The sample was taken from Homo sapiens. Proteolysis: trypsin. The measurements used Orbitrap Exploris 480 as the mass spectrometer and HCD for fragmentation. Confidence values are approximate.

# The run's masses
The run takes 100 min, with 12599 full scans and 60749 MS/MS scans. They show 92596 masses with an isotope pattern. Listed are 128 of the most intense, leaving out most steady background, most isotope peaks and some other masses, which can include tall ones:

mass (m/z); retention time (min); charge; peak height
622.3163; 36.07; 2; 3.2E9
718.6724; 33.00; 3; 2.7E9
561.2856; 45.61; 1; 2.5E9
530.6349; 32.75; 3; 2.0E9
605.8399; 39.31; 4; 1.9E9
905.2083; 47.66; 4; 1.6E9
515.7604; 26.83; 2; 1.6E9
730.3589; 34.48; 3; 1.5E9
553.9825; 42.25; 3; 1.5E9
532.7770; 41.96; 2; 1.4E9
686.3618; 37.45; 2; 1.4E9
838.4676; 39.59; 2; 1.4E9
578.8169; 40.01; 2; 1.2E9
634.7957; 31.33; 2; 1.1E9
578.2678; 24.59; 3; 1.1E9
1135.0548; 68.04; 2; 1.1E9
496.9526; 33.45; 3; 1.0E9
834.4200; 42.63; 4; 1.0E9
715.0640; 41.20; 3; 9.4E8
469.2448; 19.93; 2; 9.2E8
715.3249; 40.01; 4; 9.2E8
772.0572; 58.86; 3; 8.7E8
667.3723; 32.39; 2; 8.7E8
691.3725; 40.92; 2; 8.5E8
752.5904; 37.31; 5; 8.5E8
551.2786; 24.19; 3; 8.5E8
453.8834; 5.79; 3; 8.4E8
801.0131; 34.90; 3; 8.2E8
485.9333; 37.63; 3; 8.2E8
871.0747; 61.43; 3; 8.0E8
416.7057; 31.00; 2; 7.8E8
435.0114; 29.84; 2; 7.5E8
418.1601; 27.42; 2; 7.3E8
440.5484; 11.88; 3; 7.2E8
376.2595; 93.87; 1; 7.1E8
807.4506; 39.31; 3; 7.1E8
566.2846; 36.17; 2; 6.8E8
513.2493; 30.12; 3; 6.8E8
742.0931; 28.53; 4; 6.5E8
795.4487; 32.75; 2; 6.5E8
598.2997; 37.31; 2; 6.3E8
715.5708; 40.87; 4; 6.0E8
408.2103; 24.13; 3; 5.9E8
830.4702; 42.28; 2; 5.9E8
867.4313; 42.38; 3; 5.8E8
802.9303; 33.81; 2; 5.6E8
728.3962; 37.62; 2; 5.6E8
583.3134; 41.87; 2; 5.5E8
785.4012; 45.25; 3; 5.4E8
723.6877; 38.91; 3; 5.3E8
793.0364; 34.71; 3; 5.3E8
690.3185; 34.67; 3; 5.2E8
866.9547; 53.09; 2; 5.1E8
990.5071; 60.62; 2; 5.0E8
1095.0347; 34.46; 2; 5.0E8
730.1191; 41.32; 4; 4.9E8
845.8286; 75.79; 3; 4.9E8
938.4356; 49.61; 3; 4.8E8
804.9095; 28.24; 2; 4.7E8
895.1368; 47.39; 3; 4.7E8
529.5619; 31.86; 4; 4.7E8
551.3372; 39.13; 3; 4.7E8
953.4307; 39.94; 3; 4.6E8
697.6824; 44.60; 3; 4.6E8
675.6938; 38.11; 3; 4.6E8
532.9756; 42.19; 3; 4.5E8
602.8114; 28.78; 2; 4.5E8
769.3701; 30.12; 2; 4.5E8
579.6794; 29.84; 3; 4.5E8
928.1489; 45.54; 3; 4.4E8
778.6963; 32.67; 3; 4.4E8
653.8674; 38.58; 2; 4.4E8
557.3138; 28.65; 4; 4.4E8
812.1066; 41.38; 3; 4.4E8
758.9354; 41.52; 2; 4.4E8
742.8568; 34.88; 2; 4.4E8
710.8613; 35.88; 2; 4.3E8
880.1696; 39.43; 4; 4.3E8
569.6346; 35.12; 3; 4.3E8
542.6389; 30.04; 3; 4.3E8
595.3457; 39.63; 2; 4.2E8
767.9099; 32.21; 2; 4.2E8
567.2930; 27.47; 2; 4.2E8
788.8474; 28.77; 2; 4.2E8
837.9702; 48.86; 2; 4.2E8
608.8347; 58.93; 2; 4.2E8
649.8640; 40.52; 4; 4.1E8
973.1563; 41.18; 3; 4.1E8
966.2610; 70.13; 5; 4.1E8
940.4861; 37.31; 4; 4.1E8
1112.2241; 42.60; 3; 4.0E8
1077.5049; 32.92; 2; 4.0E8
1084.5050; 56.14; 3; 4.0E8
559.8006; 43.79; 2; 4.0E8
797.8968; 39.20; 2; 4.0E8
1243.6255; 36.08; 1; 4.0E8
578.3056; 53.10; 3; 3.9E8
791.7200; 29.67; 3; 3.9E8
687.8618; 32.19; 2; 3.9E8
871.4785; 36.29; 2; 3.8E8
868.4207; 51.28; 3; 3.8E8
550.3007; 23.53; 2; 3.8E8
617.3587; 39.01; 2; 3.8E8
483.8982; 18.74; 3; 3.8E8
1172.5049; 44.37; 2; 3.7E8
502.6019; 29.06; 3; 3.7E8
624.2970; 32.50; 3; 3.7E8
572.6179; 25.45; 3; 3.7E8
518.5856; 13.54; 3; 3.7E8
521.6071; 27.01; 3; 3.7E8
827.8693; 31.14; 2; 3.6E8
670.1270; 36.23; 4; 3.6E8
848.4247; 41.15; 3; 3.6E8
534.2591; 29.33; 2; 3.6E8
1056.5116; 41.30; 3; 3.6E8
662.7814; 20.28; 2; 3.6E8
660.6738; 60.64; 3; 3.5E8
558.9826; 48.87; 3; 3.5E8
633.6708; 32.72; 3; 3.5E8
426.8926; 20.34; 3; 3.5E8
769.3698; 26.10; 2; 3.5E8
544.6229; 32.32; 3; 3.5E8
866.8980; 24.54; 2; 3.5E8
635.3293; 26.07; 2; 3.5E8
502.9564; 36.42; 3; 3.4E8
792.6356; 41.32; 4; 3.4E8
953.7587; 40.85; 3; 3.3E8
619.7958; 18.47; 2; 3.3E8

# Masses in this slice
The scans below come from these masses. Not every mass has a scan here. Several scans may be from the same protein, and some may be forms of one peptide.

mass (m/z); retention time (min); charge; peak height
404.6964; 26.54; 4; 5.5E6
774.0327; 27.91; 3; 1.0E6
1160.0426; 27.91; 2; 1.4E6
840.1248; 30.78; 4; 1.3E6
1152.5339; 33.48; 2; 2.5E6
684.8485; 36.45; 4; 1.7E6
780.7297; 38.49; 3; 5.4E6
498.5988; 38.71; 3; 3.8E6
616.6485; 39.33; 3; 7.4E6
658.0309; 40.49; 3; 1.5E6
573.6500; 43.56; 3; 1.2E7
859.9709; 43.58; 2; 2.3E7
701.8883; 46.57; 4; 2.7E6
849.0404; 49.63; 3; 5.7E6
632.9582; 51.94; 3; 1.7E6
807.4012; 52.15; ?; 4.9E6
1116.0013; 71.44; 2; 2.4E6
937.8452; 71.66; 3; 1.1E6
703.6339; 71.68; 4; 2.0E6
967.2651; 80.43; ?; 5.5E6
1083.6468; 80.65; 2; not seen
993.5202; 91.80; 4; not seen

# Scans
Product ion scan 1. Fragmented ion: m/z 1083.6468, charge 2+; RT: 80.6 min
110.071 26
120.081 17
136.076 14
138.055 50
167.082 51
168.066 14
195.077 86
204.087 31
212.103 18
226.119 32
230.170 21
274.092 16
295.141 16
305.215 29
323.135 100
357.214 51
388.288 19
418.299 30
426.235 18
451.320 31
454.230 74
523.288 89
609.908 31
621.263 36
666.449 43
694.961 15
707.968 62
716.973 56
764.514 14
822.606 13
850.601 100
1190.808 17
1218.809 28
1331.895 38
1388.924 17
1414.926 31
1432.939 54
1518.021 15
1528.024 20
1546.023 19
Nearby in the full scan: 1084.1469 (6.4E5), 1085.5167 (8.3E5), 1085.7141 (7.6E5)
Labelled peaks: y3 +PQI 357.214, y5 +PS[+79.9663] 621.263, b1 +[+304.2071]-I 418.299, b2 +K[+304.2071] 850.601, b6 1218.809, b7 +L 1331.895, b7^2 666.449, b8 +T 1432.939, b8^2 716.973, b9 +I 1546.023, y4-H3PO4 426.235, y5-H3PO4 523.288, b8-H2O 1414.926, b8-H2O^2 707.968, b9-H2O 1528.024, b9-H2O^2 764.514, a2 822.606, a6 1190.808, a9 1518.021, int PQ 226.119, cleaved tag 305.215
Proposed peptide: [+304.2071]-IK[+304.2071]PTGLLTIPS[+79.9663]PQI (prob. 0.99)

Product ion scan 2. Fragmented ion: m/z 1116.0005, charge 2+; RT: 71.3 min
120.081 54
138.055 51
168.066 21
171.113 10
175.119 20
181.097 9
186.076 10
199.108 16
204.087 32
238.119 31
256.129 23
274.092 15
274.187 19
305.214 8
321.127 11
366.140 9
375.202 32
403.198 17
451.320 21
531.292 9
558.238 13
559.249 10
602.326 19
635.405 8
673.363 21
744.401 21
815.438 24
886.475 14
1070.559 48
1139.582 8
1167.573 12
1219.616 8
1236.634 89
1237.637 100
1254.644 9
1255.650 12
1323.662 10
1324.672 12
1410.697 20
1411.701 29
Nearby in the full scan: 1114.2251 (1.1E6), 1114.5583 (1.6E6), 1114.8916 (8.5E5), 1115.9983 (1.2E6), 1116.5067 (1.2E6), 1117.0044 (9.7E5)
Labelled peaks: y1 +R 175.119, y2 +V 274.187, y4 +QE 531.292, y5 +A 602.326, y6 +A 673.363, y7 +A 744.401, y8 +A 815.438, y9 +A 886.475, y11 +PS 1070.559, b2 +[+42.0106]-MF 321.127, y12-H3PO4 1139.582, y13-H3PO4 1236.634, y14-H3PO4 1323.662, y15-H3PO4 1410.697, b5-H2O 558.238, int PT-CO 171.113, int PT-H2O 181.097, int PT 199.108, int PTG-H2O 238.119, int PTG 256.129, int FPTG 403.198, imm F 120.081, y13-H3PO4+i 1237.637, y14-H3PO4+i 1324.672, y15-H3PO4+i 1411.701
Proposed peptide: [+42.0106]-MFPTGFSSPS[+79.9663]PSAAAAAQEVR (prob. 0.80); [+42.0106]-MFPTGFSS[+79.9663]PSPSAAAAAQEVR (prob. 0.20)

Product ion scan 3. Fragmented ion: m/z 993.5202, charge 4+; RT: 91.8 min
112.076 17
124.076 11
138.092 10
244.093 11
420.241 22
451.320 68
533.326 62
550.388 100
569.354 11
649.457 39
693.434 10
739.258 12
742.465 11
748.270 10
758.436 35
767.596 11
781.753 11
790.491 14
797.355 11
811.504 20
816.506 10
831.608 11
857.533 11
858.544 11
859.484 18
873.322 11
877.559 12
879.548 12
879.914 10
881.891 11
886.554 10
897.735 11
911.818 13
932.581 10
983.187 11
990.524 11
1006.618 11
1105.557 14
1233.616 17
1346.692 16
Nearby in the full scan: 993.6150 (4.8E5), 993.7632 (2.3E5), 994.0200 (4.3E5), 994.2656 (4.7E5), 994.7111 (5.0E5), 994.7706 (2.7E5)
Labelled peaks: y1 +K[+304.2071] 451.320, y2 +V 550.388, y3 +V 649.457, y6 +EDL 1006.618, b1 +[+304.2071]-D 420.241, b2 +L 533.326, b4 +PQ 758.436, b5 +T 859.484, b6 +M 990.524, b7 +D 1105.557, b8 +Q 1233.616, b9 +I 1346.692, int DQ 244.093
Proposed peptide: [+304.2071]-DLPQTMDQIQDQFNDLVISDGSSLEDLVVK[+304.2071] (prob. 0.90)

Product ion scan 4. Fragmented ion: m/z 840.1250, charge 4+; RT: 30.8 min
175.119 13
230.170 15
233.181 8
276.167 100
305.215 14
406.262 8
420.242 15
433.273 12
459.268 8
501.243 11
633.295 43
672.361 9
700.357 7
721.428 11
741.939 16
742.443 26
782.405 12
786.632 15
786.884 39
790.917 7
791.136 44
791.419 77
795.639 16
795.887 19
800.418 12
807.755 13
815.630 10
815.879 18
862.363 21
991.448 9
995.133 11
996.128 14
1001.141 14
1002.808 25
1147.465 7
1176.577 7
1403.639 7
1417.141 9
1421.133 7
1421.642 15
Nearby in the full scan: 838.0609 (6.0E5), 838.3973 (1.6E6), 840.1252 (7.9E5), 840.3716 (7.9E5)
Labelled peaks: y1 +R 175.119, y2 +T 276.167, y6 633.295, y9 +GGD 862.363, b1 +[+304.2071]-D 420.242, b6^2 700.357, y12-H3PO4 1147.465, parent-H3PO4^4 815.630, cleaved tag 305.215, parent-H3PO4^4+i 815.879
Proposed peptide: [+304.2071]-DC[+57.0215]K[+304.2071]EEENK[+304.2071]S[+79.9663]SS[+79.9663]EGGDAGNDTR (prob. 0.45); [+304.2071]-DC[+57.0215]K[+304.2071]EEENK[+304.2071]S[+79.9663]S[+79.9663]SEGGDAGNDTR (prob. 0.40); [+304.2071]-DC[+57.0215]K[+304.2071]EEENK[+304.2071]SS[+79.9663]S[+79.9663]EGGDAGNDTR (prob. 0.05)

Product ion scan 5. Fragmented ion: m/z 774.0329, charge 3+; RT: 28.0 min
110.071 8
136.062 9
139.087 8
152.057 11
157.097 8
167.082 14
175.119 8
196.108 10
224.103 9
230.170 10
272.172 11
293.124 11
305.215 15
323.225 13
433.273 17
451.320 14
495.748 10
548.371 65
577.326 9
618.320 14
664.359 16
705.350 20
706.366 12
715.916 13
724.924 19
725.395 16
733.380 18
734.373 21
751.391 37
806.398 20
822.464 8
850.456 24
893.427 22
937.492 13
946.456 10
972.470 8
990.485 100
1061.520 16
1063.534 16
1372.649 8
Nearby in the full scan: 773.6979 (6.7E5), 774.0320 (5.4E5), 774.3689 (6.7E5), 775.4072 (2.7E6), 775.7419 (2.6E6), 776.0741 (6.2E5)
Labelled peaks: y1 +R 175.119, y2 +P 272.172, y6 618.320, y7 +S 705.350, y8 +T 806.398, y9 +S 893.427, y10 +P 990.485, y10^2 495.748, y11 +A 1061.520, b1 +[+304.2071]-Q 433.273, b3 +GS 577.326, b4 +S 664.359, b5 +S 751.391, b6 +V 850.456, b7 +S 937.492, y10-H2O 972.470, b5-H2O 733.380, b9-H3PO4 1063.534, a6 822.464, cleaved tag 305.215
Proposed peptide: [+304.2071]-QGSSSVSGS[+79.9663]PAPSTSGTSTPR as its M+1 isotope (prob. 0.95)

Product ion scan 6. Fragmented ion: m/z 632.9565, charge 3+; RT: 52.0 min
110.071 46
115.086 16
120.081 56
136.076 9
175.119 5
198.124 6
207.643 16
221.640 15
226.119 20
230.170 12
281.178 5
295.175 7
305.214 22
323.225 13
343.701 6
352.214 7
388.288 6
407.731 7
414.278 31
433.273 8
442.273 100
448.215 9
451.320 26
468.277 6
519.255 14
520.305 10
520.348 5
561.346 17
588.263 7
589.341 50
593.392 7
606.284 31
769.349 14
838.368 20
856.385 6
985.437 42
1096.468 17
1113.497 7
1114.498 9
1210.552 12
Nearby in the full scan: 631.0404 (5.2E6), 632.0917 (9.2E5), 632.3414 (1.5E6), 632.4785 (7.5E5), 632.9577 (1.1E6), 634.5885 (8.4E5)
Labelled peaks: y4 448.215, y5 +A 519.255, y6 +S 606.284, y7 +Y 769.349, b1 +[+304.2071]-H 442.273, b1^2 221.640, b2 +F 589.341, b2^2 295.175, b3^2 +P 343.701, b4^2 +Q 407.731, y8-H3PO4 838.368, y9-H3PO4 985.437, y10-H3PO4 1113.497, y11-H3PO4 1210.552, a1 414.278, a2 561.346, int PQ-CO 198.124, int PQ 226.119, imm H 110.071, imm F 120.081, imm Y 136.076, cleaved tag 305.214, y10-H3PO4+i 1114.498
Proposed peptide: [+304.2071]-HFPQFS[+79.9663]YSASGRE (prob. 0.99)

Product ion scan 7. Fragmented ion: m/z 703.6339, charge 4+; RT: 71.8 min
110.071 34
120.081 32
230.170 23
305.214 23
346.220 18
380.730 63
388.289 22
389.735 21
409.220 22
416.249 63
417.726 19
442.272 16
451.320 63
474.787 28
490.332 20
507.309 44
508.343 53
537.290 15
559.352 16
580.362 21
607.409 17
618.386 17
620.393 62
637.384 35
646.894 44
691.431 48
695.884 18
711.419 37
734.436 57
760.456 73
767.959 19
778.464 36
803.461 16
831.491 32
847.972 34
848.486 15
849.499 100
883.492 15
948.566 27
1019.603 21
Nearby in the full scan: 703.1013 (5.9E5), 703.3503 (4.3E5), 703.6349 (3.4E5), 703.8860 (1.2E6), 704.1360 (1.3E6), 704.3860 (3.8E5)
Labelled peaks: y1 +K[+304.2071] 451.320, y2 +E 580.362, y3 +G 637.384, y4 +P 734.436, y7^2 +GK[+304.2071]S[+79.9663] 695.884, b2 +[+304.2071]-TT 507.309, b3 +L 620.393, b4 +A 691.431, b5 +S 778.464, b6 +A 849.499, b7 +V 948.566, b8 +A 1019.603, y5-H3PO4 803.461, y6-H3PO4^2 618.386, y7-H3PO4^2 646.894, y8-H3PO4^2 711.419, y9-H3PO4^2 767.959, y10-H3PO4^2 847.972, y11-H3PO4^2 883.492, b5-H2O 760.456, b6-H2O 831.491, int GK[+304.2071] 490.332, cleaved tag 305.214
Proposed peptide: [+304.2071]-TTLASAVAC[+57.0215]LEGK[+304.2071]S[+79.9663]PGEK[+304.2071] (prob. 0.99)

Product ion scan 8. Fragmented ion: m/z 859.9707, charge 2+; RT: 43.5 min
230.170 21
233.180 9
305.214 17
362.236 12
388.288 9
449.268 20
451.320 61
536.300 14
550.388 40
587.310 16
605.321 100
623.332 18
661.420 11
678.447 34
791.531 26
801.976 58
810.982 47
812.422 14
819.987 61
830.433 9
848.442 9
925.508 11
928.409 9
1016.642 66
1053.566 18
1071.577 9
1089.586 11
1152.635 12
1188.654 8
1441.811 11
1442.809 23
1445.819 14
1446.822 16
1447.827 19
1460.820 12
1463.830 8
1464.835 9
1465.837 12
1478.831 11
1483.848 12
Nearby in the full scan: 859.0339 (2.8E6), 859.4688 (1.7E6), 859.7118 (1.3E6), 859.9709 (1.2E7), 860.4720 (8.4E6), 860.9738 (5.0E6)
Labelled peaks: y1 +K[+304.2071] 451.320, y2 +V 550.388, y3 +Q 678.447, y4 +L 791.531, y6 +PQ 1016.642, b1 +[+304.2071]-G 362.236, b2 +S 449.268, b3 +S 536.300, b6 +S[+79.9663]PQ 928.409, y3-NH3 661.420, b4-H3PO4 605.321, b6-H3PO4 830.433, b8-H3PO4 1071.577, parent-H3PO4^2 810.982, cleaved tag 305.214
Proposed peptide: [+304.2071]-GSSS[+79.9663]PQLQVK[+304.2071] (prob. 0.99)

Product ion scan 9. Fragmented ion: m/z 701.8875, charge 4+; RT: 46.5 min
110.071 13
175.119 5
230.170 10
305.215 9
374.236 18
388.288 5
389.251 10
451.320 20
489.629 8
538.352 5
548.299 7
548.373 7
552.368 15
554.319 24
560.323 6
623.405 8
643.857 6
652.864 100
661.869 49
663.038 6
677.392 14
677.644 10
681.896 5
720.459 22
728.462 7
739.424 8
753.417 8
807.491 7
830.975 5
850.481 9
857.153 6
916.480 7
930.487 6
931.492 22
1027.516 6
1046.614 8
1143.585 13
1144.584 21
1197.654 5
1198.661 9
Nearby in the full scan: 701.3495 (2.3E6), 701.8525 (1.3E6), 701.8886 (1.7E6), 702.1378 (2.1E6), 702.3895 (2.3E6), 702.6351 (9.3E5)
Labelled peaks: y1 +K[+304.2071] 451.320, y2 +T 552.368, y3 +A 623.405, y4 +P 720.459, y5 +S 807.491, y8 +PAA 1046.614, b2 +[+304.2071]-EN 548.299, b7-NH3^2 739.424, b9-H3PO4^2 830.975, parent-H3PO4^4 677.392, cleaved tag 305.215, parent-H3PO4^4+i 677.644
Proposed peptide: [+304.2071]-ENPFNRK[+304.2071]PS[+79.9663]PAASPATK[+304.2071] (prob. 0.90)

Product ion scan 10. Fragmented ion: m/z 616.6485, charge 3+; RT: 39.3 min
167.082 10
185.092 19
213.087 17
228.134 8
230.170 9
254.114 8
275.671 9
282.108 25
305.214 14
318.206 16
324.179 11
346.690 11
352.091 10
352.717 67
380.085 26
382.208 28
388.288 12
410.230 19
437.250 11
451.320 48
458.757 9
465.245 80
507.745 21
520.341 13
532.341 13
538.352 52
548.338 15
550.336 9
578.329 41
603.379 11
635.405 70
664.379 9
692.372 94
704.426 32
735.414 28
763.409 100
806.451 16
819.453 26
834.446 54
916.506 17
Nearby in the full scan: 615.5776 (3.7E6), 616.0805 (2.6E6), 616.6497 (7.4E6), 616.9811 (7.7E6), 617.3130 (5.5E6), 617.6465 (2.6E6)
Labelled peaks: y1 +K[+304.2071] 451.320, y2 +S 538.352, y3 +P 635.405, y3^2 318.206, y6^2 +PDS[+79.9663] 507.745, b1 +[+304.2071]-C[+57.0215] 465.245, b2 +I 578.329, b3 +N 692.372, b4 +A 763.409, b5 +A 834.446, y2-H2O 520.341, y4-H3PO4 704.426, y4-H3PO4^2 352.717, y5-H3PO4 819.453, y5-H3PO4^2 410.230, y6-H3PO4 916.506, y6-H3PO4^2 458.757, a1 437.250, a2 550.336, a3 664.379, a4 735.414, a5 806.451, int PS-H2O 167.082, int PS 185.092, int PD 213.087, int IN 228.134, int S[+79.9663]PS 352.091, int PDS[+79.9663] 380.085, cleaved tag 305.214
Proposed peptide: [+304.2071]-C[+57.0215]INAAPDS[+79.9663]PSK[+304.2071] (prob. 0.99)

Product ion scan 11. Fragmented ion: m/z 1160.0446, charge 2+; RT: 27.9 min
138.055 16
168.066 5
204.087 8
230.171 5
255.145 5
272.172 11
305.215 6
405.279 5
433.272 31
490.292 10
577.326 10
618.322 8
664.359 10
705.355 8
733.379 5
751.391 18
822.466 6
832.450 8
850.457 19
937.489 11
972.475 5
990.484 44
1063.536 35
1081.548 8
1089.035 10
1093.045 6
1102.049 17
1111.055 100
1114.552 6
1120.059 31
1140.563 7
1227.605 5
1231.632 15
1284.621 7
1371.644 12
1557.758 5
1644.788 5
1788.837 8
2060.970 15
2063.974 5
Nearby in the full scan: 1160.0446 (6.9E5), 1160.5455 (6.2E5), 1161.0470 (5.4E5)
Labelled peaks: y2 +PR 272.172, y6 618.322, y7 +S 705.355, y10 +PST 990.484, b1 +[+304.2071]-Q 433.272, b2 +G 490.292, b3 +S 577.326, b4 +S 664.359, b5 +S 751.391, b6 +V 850.457, b7 +S 937.489, y2-NH3 255.145, y10-H2O 972.475, y12-H2O 1140.563, y13-H3PO4 1227.605, y14-H3PO4 1284.621, y15-H3PO4 1371.644, y17-H3PO4 1557.758, y18-H3PO4 1644.788, y20-H3PO4 1788.837, b5-H2O 733.379, b6-H2O 832.450, b9-H3PO4 1063.536, b11-H3PO4 1231.632, a1 405.279, a6 822.466, parent-H3PO4^2 1111.055, cleaved tag 305.215
Proposed peptide: [+304.2071]-QGSSSVSGS[+79.9663]PAPSTSGTSTPR (prob. 0.70); [+304.2071]-QGSSSVSGSPAPS[+79.9663]TSGTSTPR (prob. 0.15); [+304.2071]-QGSSSVSGSPAPST[+79.9663]SGTSTPR (prob. 0.10)

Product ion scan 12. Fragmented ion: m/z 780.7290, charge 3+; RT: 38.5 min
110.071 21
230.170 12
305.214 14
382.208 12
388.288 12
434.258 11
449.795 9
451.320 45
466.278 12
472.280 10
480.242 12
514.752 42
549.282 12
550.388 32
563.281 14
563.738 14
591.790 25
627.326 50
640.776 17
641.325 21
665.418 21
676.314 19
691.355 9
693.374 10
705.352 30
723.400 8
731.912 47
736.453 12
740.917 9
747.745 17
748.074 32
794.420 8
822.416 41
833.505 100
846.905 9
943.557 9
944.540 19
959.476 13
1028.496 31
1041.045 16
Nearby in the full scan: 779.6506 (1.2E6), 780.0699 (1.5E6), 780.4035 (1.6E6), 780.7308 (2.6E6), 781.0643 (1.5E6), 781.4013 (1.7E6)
Labelled peaks: y1 +K[+304.2071] 451.320, y2 +V 550.388, y3 +D 665.418, y4 +A 736.453, y5 +P 833.505, y10^2 691.355, b1 +[+304.2071]-E 434.258, b4 +TGT 693.374, b5 +E 822.416, b6 +H 959.476, b6^2 480.242, b7^2 +S[+79.9663] 563.738, b9^2 +PG 640.776, y6-H2O 943.557, y6-NH3 944.540, y6-H2O^2 472.280, b7-H3PO4 1028.496, b7-H3PO4^2 514.752, b8-H3PO4^2 563.281, b9-H3PO4^2 591.790, b10-H3PO4^2 641.325, b11-H3PO4^2 705.352, b14-H3PO4^2 846.905, a5 794.420, parent-H3PO4^3 748.074, int PGVQ 382.208, imm H 110.071, cleaved tag 305.214
Proposed peptide: [+304.2071]-ETGTEHS[+79.9663]PGVQPADVK[+304.2071] (prob. 0.99)

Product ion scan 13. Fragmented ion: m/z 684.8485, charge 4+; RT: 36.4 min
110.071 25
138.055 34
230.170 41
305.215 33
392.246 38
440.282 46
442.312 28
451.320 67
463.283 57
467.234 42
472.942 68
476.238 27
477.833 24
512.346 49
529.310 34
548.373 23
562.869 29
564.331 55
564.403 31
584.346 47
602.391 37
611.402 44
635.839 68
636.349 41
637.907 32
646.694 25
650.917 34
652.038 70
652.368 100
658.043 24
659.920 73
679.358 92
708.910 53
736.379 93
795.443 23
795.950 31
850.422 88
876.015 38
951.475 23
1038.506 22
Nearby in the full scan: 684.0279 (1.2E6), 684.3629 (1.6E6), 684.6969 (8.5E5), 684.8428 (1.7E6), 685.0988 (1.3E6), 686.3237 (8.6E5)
Labelled peaks: y1 +K[+304.2071] 451.320, y2^2 +K[+304.2071] 442.312, y3^2 +A 477.833, y7^2 708.910, y7^3 472.942, b1 +[+304.2071]-S 392.246, b2 +A 463.283, b3 +T 564.331, b4 +D 679.358, b5 +G 736.379, b6 +N 850.422, b7 +T 951.475, b8 +S 1038.506, y4-H3PO4^2 512.346, y5-H3PO4^2 562.869, y7-H3PO4^2 659.920, cleaved tag 305.215
Proposed peptide: [+304.2071]-SATDGNTSTT[+79.9663]PPTS[+79.9663]AK[+304.2071]K[+304.2071] (prob. 0.75); [+304.2071]-SATDGNTST[+79.9663]TPPTS[+79.9663]AK[+304.2071]K[+304.2071] (prob. 0.10); [+304.2071]-SATDGNTS[+79.9663]TTPPTS[+79.9663]AK[+304.2071]K[+304.2071] (prob. 0.05); [+304.2071]-SATDGNTSTT[+79.9663]PPT[+79.9663]SAK[+304.2071]K[+304.2071] (prob. 0.05)

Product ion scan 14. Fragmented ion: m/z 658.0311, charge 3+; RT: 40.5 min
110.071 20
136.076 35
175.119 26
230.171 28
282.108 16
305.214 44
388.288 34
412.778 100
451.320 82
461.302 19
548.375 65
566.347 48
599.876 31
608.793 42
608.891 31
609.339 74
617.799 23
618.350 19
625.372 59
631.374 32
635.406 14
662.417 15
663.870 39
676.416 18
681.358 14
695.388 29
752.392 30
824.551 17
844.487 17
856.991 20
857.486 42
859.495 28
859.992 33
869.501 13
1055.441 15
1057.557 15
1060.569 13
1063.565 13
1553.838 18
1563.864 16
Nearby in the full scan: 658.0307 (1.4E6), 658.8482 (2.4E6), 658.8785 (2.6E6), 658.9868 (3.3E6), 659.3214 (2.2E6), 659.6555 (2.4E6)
Labelled peaks: y1 +K[+304.2071] 451.320, y2 +P 548.375, b5-NH3 844.487, b10-H3PO4^2 663.870, b11-H2O^2 752.392, parent-H3PO4^3 625.372, cleaved tag 305.214
Proposed peptide: [+304.2071]-GLTREPVAES[+79.9663]PK[+304.2071] (prob. 0.50); other (prob. 0.50)

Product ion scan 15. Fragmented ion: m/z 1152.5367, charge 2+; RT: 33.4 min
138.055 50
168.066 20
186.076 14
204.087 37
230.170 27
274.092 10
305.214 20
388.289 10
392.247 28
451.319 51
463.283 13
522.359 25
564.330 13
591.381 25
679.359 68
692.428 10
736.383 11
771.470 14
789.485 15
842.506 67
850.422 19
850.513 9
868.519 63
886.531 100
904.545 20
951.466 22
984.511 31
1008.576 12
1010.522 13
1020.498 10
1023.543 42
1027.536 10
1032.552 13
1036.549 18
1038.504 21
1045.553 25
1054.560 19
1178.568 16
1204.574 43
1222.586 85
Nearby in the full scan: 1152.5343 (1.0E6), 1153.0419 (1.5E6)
Labelled peaks: y1 +K[+304.2071] 451.319, y2 +A 522.359, y6 984.511, b1 +[+304.2071]-S 392.247, b2 +A 463.283, b3 +T 564.330, b4 +D 679.359, b5 +G 736.383, b6 +N 850.422, b7 +T 951.466, b8 +S 1038.504, y3-H3PO4 591.381, y4-H3PO4 692.428, y5-H3PO4 789.485, y6-H3PO4 886.531, b8-H2O 1020.498, b10-H3PO4 1222.586, cleaved tag 305.214
Proposed peptide: [+304.2071]-SATDGNTSTT[+79.9663]PPTS[+79.9663]AK[+304.2071] (prob. 0.85); [+304.2071]-SATDGNTST[+79.9663]TPPTS[+79.9663]AK[+304.2071] (prob. 0.05)

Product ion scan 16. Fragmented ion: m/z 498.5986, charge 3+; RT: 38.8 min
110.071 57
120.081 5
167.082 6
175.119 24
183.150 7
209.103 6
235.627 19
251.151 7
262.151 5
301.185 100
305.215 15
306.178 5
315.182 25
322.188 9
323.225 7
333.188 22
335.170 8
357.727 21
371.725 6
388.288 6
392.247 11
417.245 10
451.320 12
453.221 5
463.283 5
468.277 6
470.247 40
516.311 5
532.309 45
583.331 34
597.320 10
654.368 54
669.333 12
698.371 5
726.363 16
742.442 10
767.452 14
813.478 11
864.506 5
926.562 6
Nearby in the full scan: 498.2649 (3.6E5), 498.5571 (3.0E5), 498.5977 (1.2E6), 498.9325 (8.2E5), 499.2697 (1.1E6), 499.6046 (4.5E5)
Labelled peaks: y1 +R 175.119, y2 +S 262.151, y3 +A 333.188, y4 +H 470.247, y4^2 235.627, y5 +L 583.331, y6 +A 654.368, y7 +L 767.452, y8 +P 864.506, b1 +[+304.2071]-S 392.247, b2 +A 463.283, y4-NH3 453.221, b3-H3PO4 532.309, b5-H3PO4 742.442, b6-H3PO4 813.478, b7-H3PO4 926.562, int HA 209.103, int LH 251.151, int ALH 322.188, imm H 110.071, cleaved tag 305.215
Proposed peptide: [+304.2071]-SAS[+79.9663]PLALHASR (prob. 0.99)

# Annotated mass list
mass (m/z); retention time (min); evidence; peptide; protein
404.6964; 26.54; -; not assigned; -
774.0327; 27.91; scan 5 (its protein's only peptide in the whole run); [+304.2071]-QGSSSVSGS[+79.9663]PAPSTSGTSTPR as its M+1 isotope; CACNA1A (rests on one peptide)
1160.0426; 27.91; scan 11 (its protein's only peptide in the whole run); [+304.2071]-QGSSSVSGS[+79.9663]PAPSTSGTSTPR (site uncertain); CACNA1A (rests on one peptide)
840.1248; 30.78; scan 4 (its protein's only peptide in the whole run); [+304.2071]-DC[+57.0215]K[+304.2071]EEENK[+304.2071]S[+79.9663]SS[+79.9663]EGGDAGNDTR (site uncertain); HDGFL3 (rests on one peptide)
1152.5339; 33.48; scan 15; [+304.2071]-SATDGNTSTT[+79.9663]PPTS[+79.9663]AK[+304.2071] (site uncertain); CUL4B
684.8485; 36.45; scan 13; [+304.2071]-SATDGNTSTT[+79.9663]PPTS[+79.9663]AK[+304.2071]K[+304.2071] (site uncertain); CUL4B
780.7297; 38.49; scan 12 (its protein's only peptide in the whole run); [+304.2071]-ETGTEHS[+79.9663]PGVQPADVK[+304.2071]; AAMDC (rests on one peptide)
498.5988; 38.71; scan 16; [+304.2071]-SAS[+79.9663]PLALHASR; MICALL1
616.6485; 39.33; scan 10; [+304.2071]-C[+57.0215]INAAPDS[+79.9663]PSK[+304.2071]; BRAP
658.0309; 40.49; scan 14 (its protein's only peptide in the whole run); [+304.2071]-GLTREPVAES[+79.9663]PK[+304.2071] (only a guess); LENG8, if the peptide is right (rests on one peptide)
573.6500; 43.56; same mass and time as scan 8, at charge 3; [+304.2071]-GSSS[+79.9663]PQLQVK[+304.2071]; MICALL1
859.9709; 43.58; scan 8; [+304.2071]-GSSS[+79.9663]PQLQVK[+304.2071]; MICALL1
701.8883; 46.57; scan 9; [+304.2071]-ENPFNRK[+304.2071]PS[+79.9663]PAASPATK[+304.2071]; MICALL1
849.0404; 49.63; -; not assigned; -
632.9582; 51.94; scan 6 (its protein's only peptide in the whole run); [+304.2071]-HFPQFS[+79.9663]YSASGRE; AKT3 (rests on one peptide)
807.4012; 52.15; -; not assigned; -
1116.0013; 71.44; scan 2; [+42.0106]-MFPTGFSSPS[+79.9663]PSAAAAAQEVR (site uncertain); a variant or close relative of CUL4B
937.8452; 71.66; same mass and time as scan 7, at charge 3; [+304.2071]-TTLASAVAC[+57.0215]LEGK[+304.2071]S[+79.9663]PGEK[+304.2071]; BRAP
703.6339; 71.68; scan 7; [+304.2071]-TTLASAVAC[+57.0215]LEGK[+304.2071]S[+79.9663]PGEK[+304.2071]; BRAP
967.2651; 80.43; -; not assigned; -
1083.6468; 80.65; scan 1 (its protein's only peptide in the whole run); [+304.2071]-IK[+304.2071]PTGLLTIPS[+79.9663]PQI; TBCK (rests on one peptide)
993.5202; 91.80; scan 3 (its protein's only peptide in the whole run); [+304.2071]-DLPQTMDQIQDQFNDLVISDGSSLEDLVVK[+304.2071]; PAIP2 (rests on one peptide)

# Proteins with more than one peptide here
- Scans 2, 13 and 15: 3 peptides of Cullin-4B (CUL4B, Q13620) or of its close relatives.
- Scans 7 and 10: 2 peptides of BRCA1-associated protein (BRAP, Q7Z569). These scans cover residues 39-56 and 110-120 of its 592 residues.
- Scans 8, 9 and 16: 3 peptides of MICAL-like protein 1 (MICALL1, Q8N3F8). These scans cover residues 484-494, 618-627 and 632-648 of its 863 residues.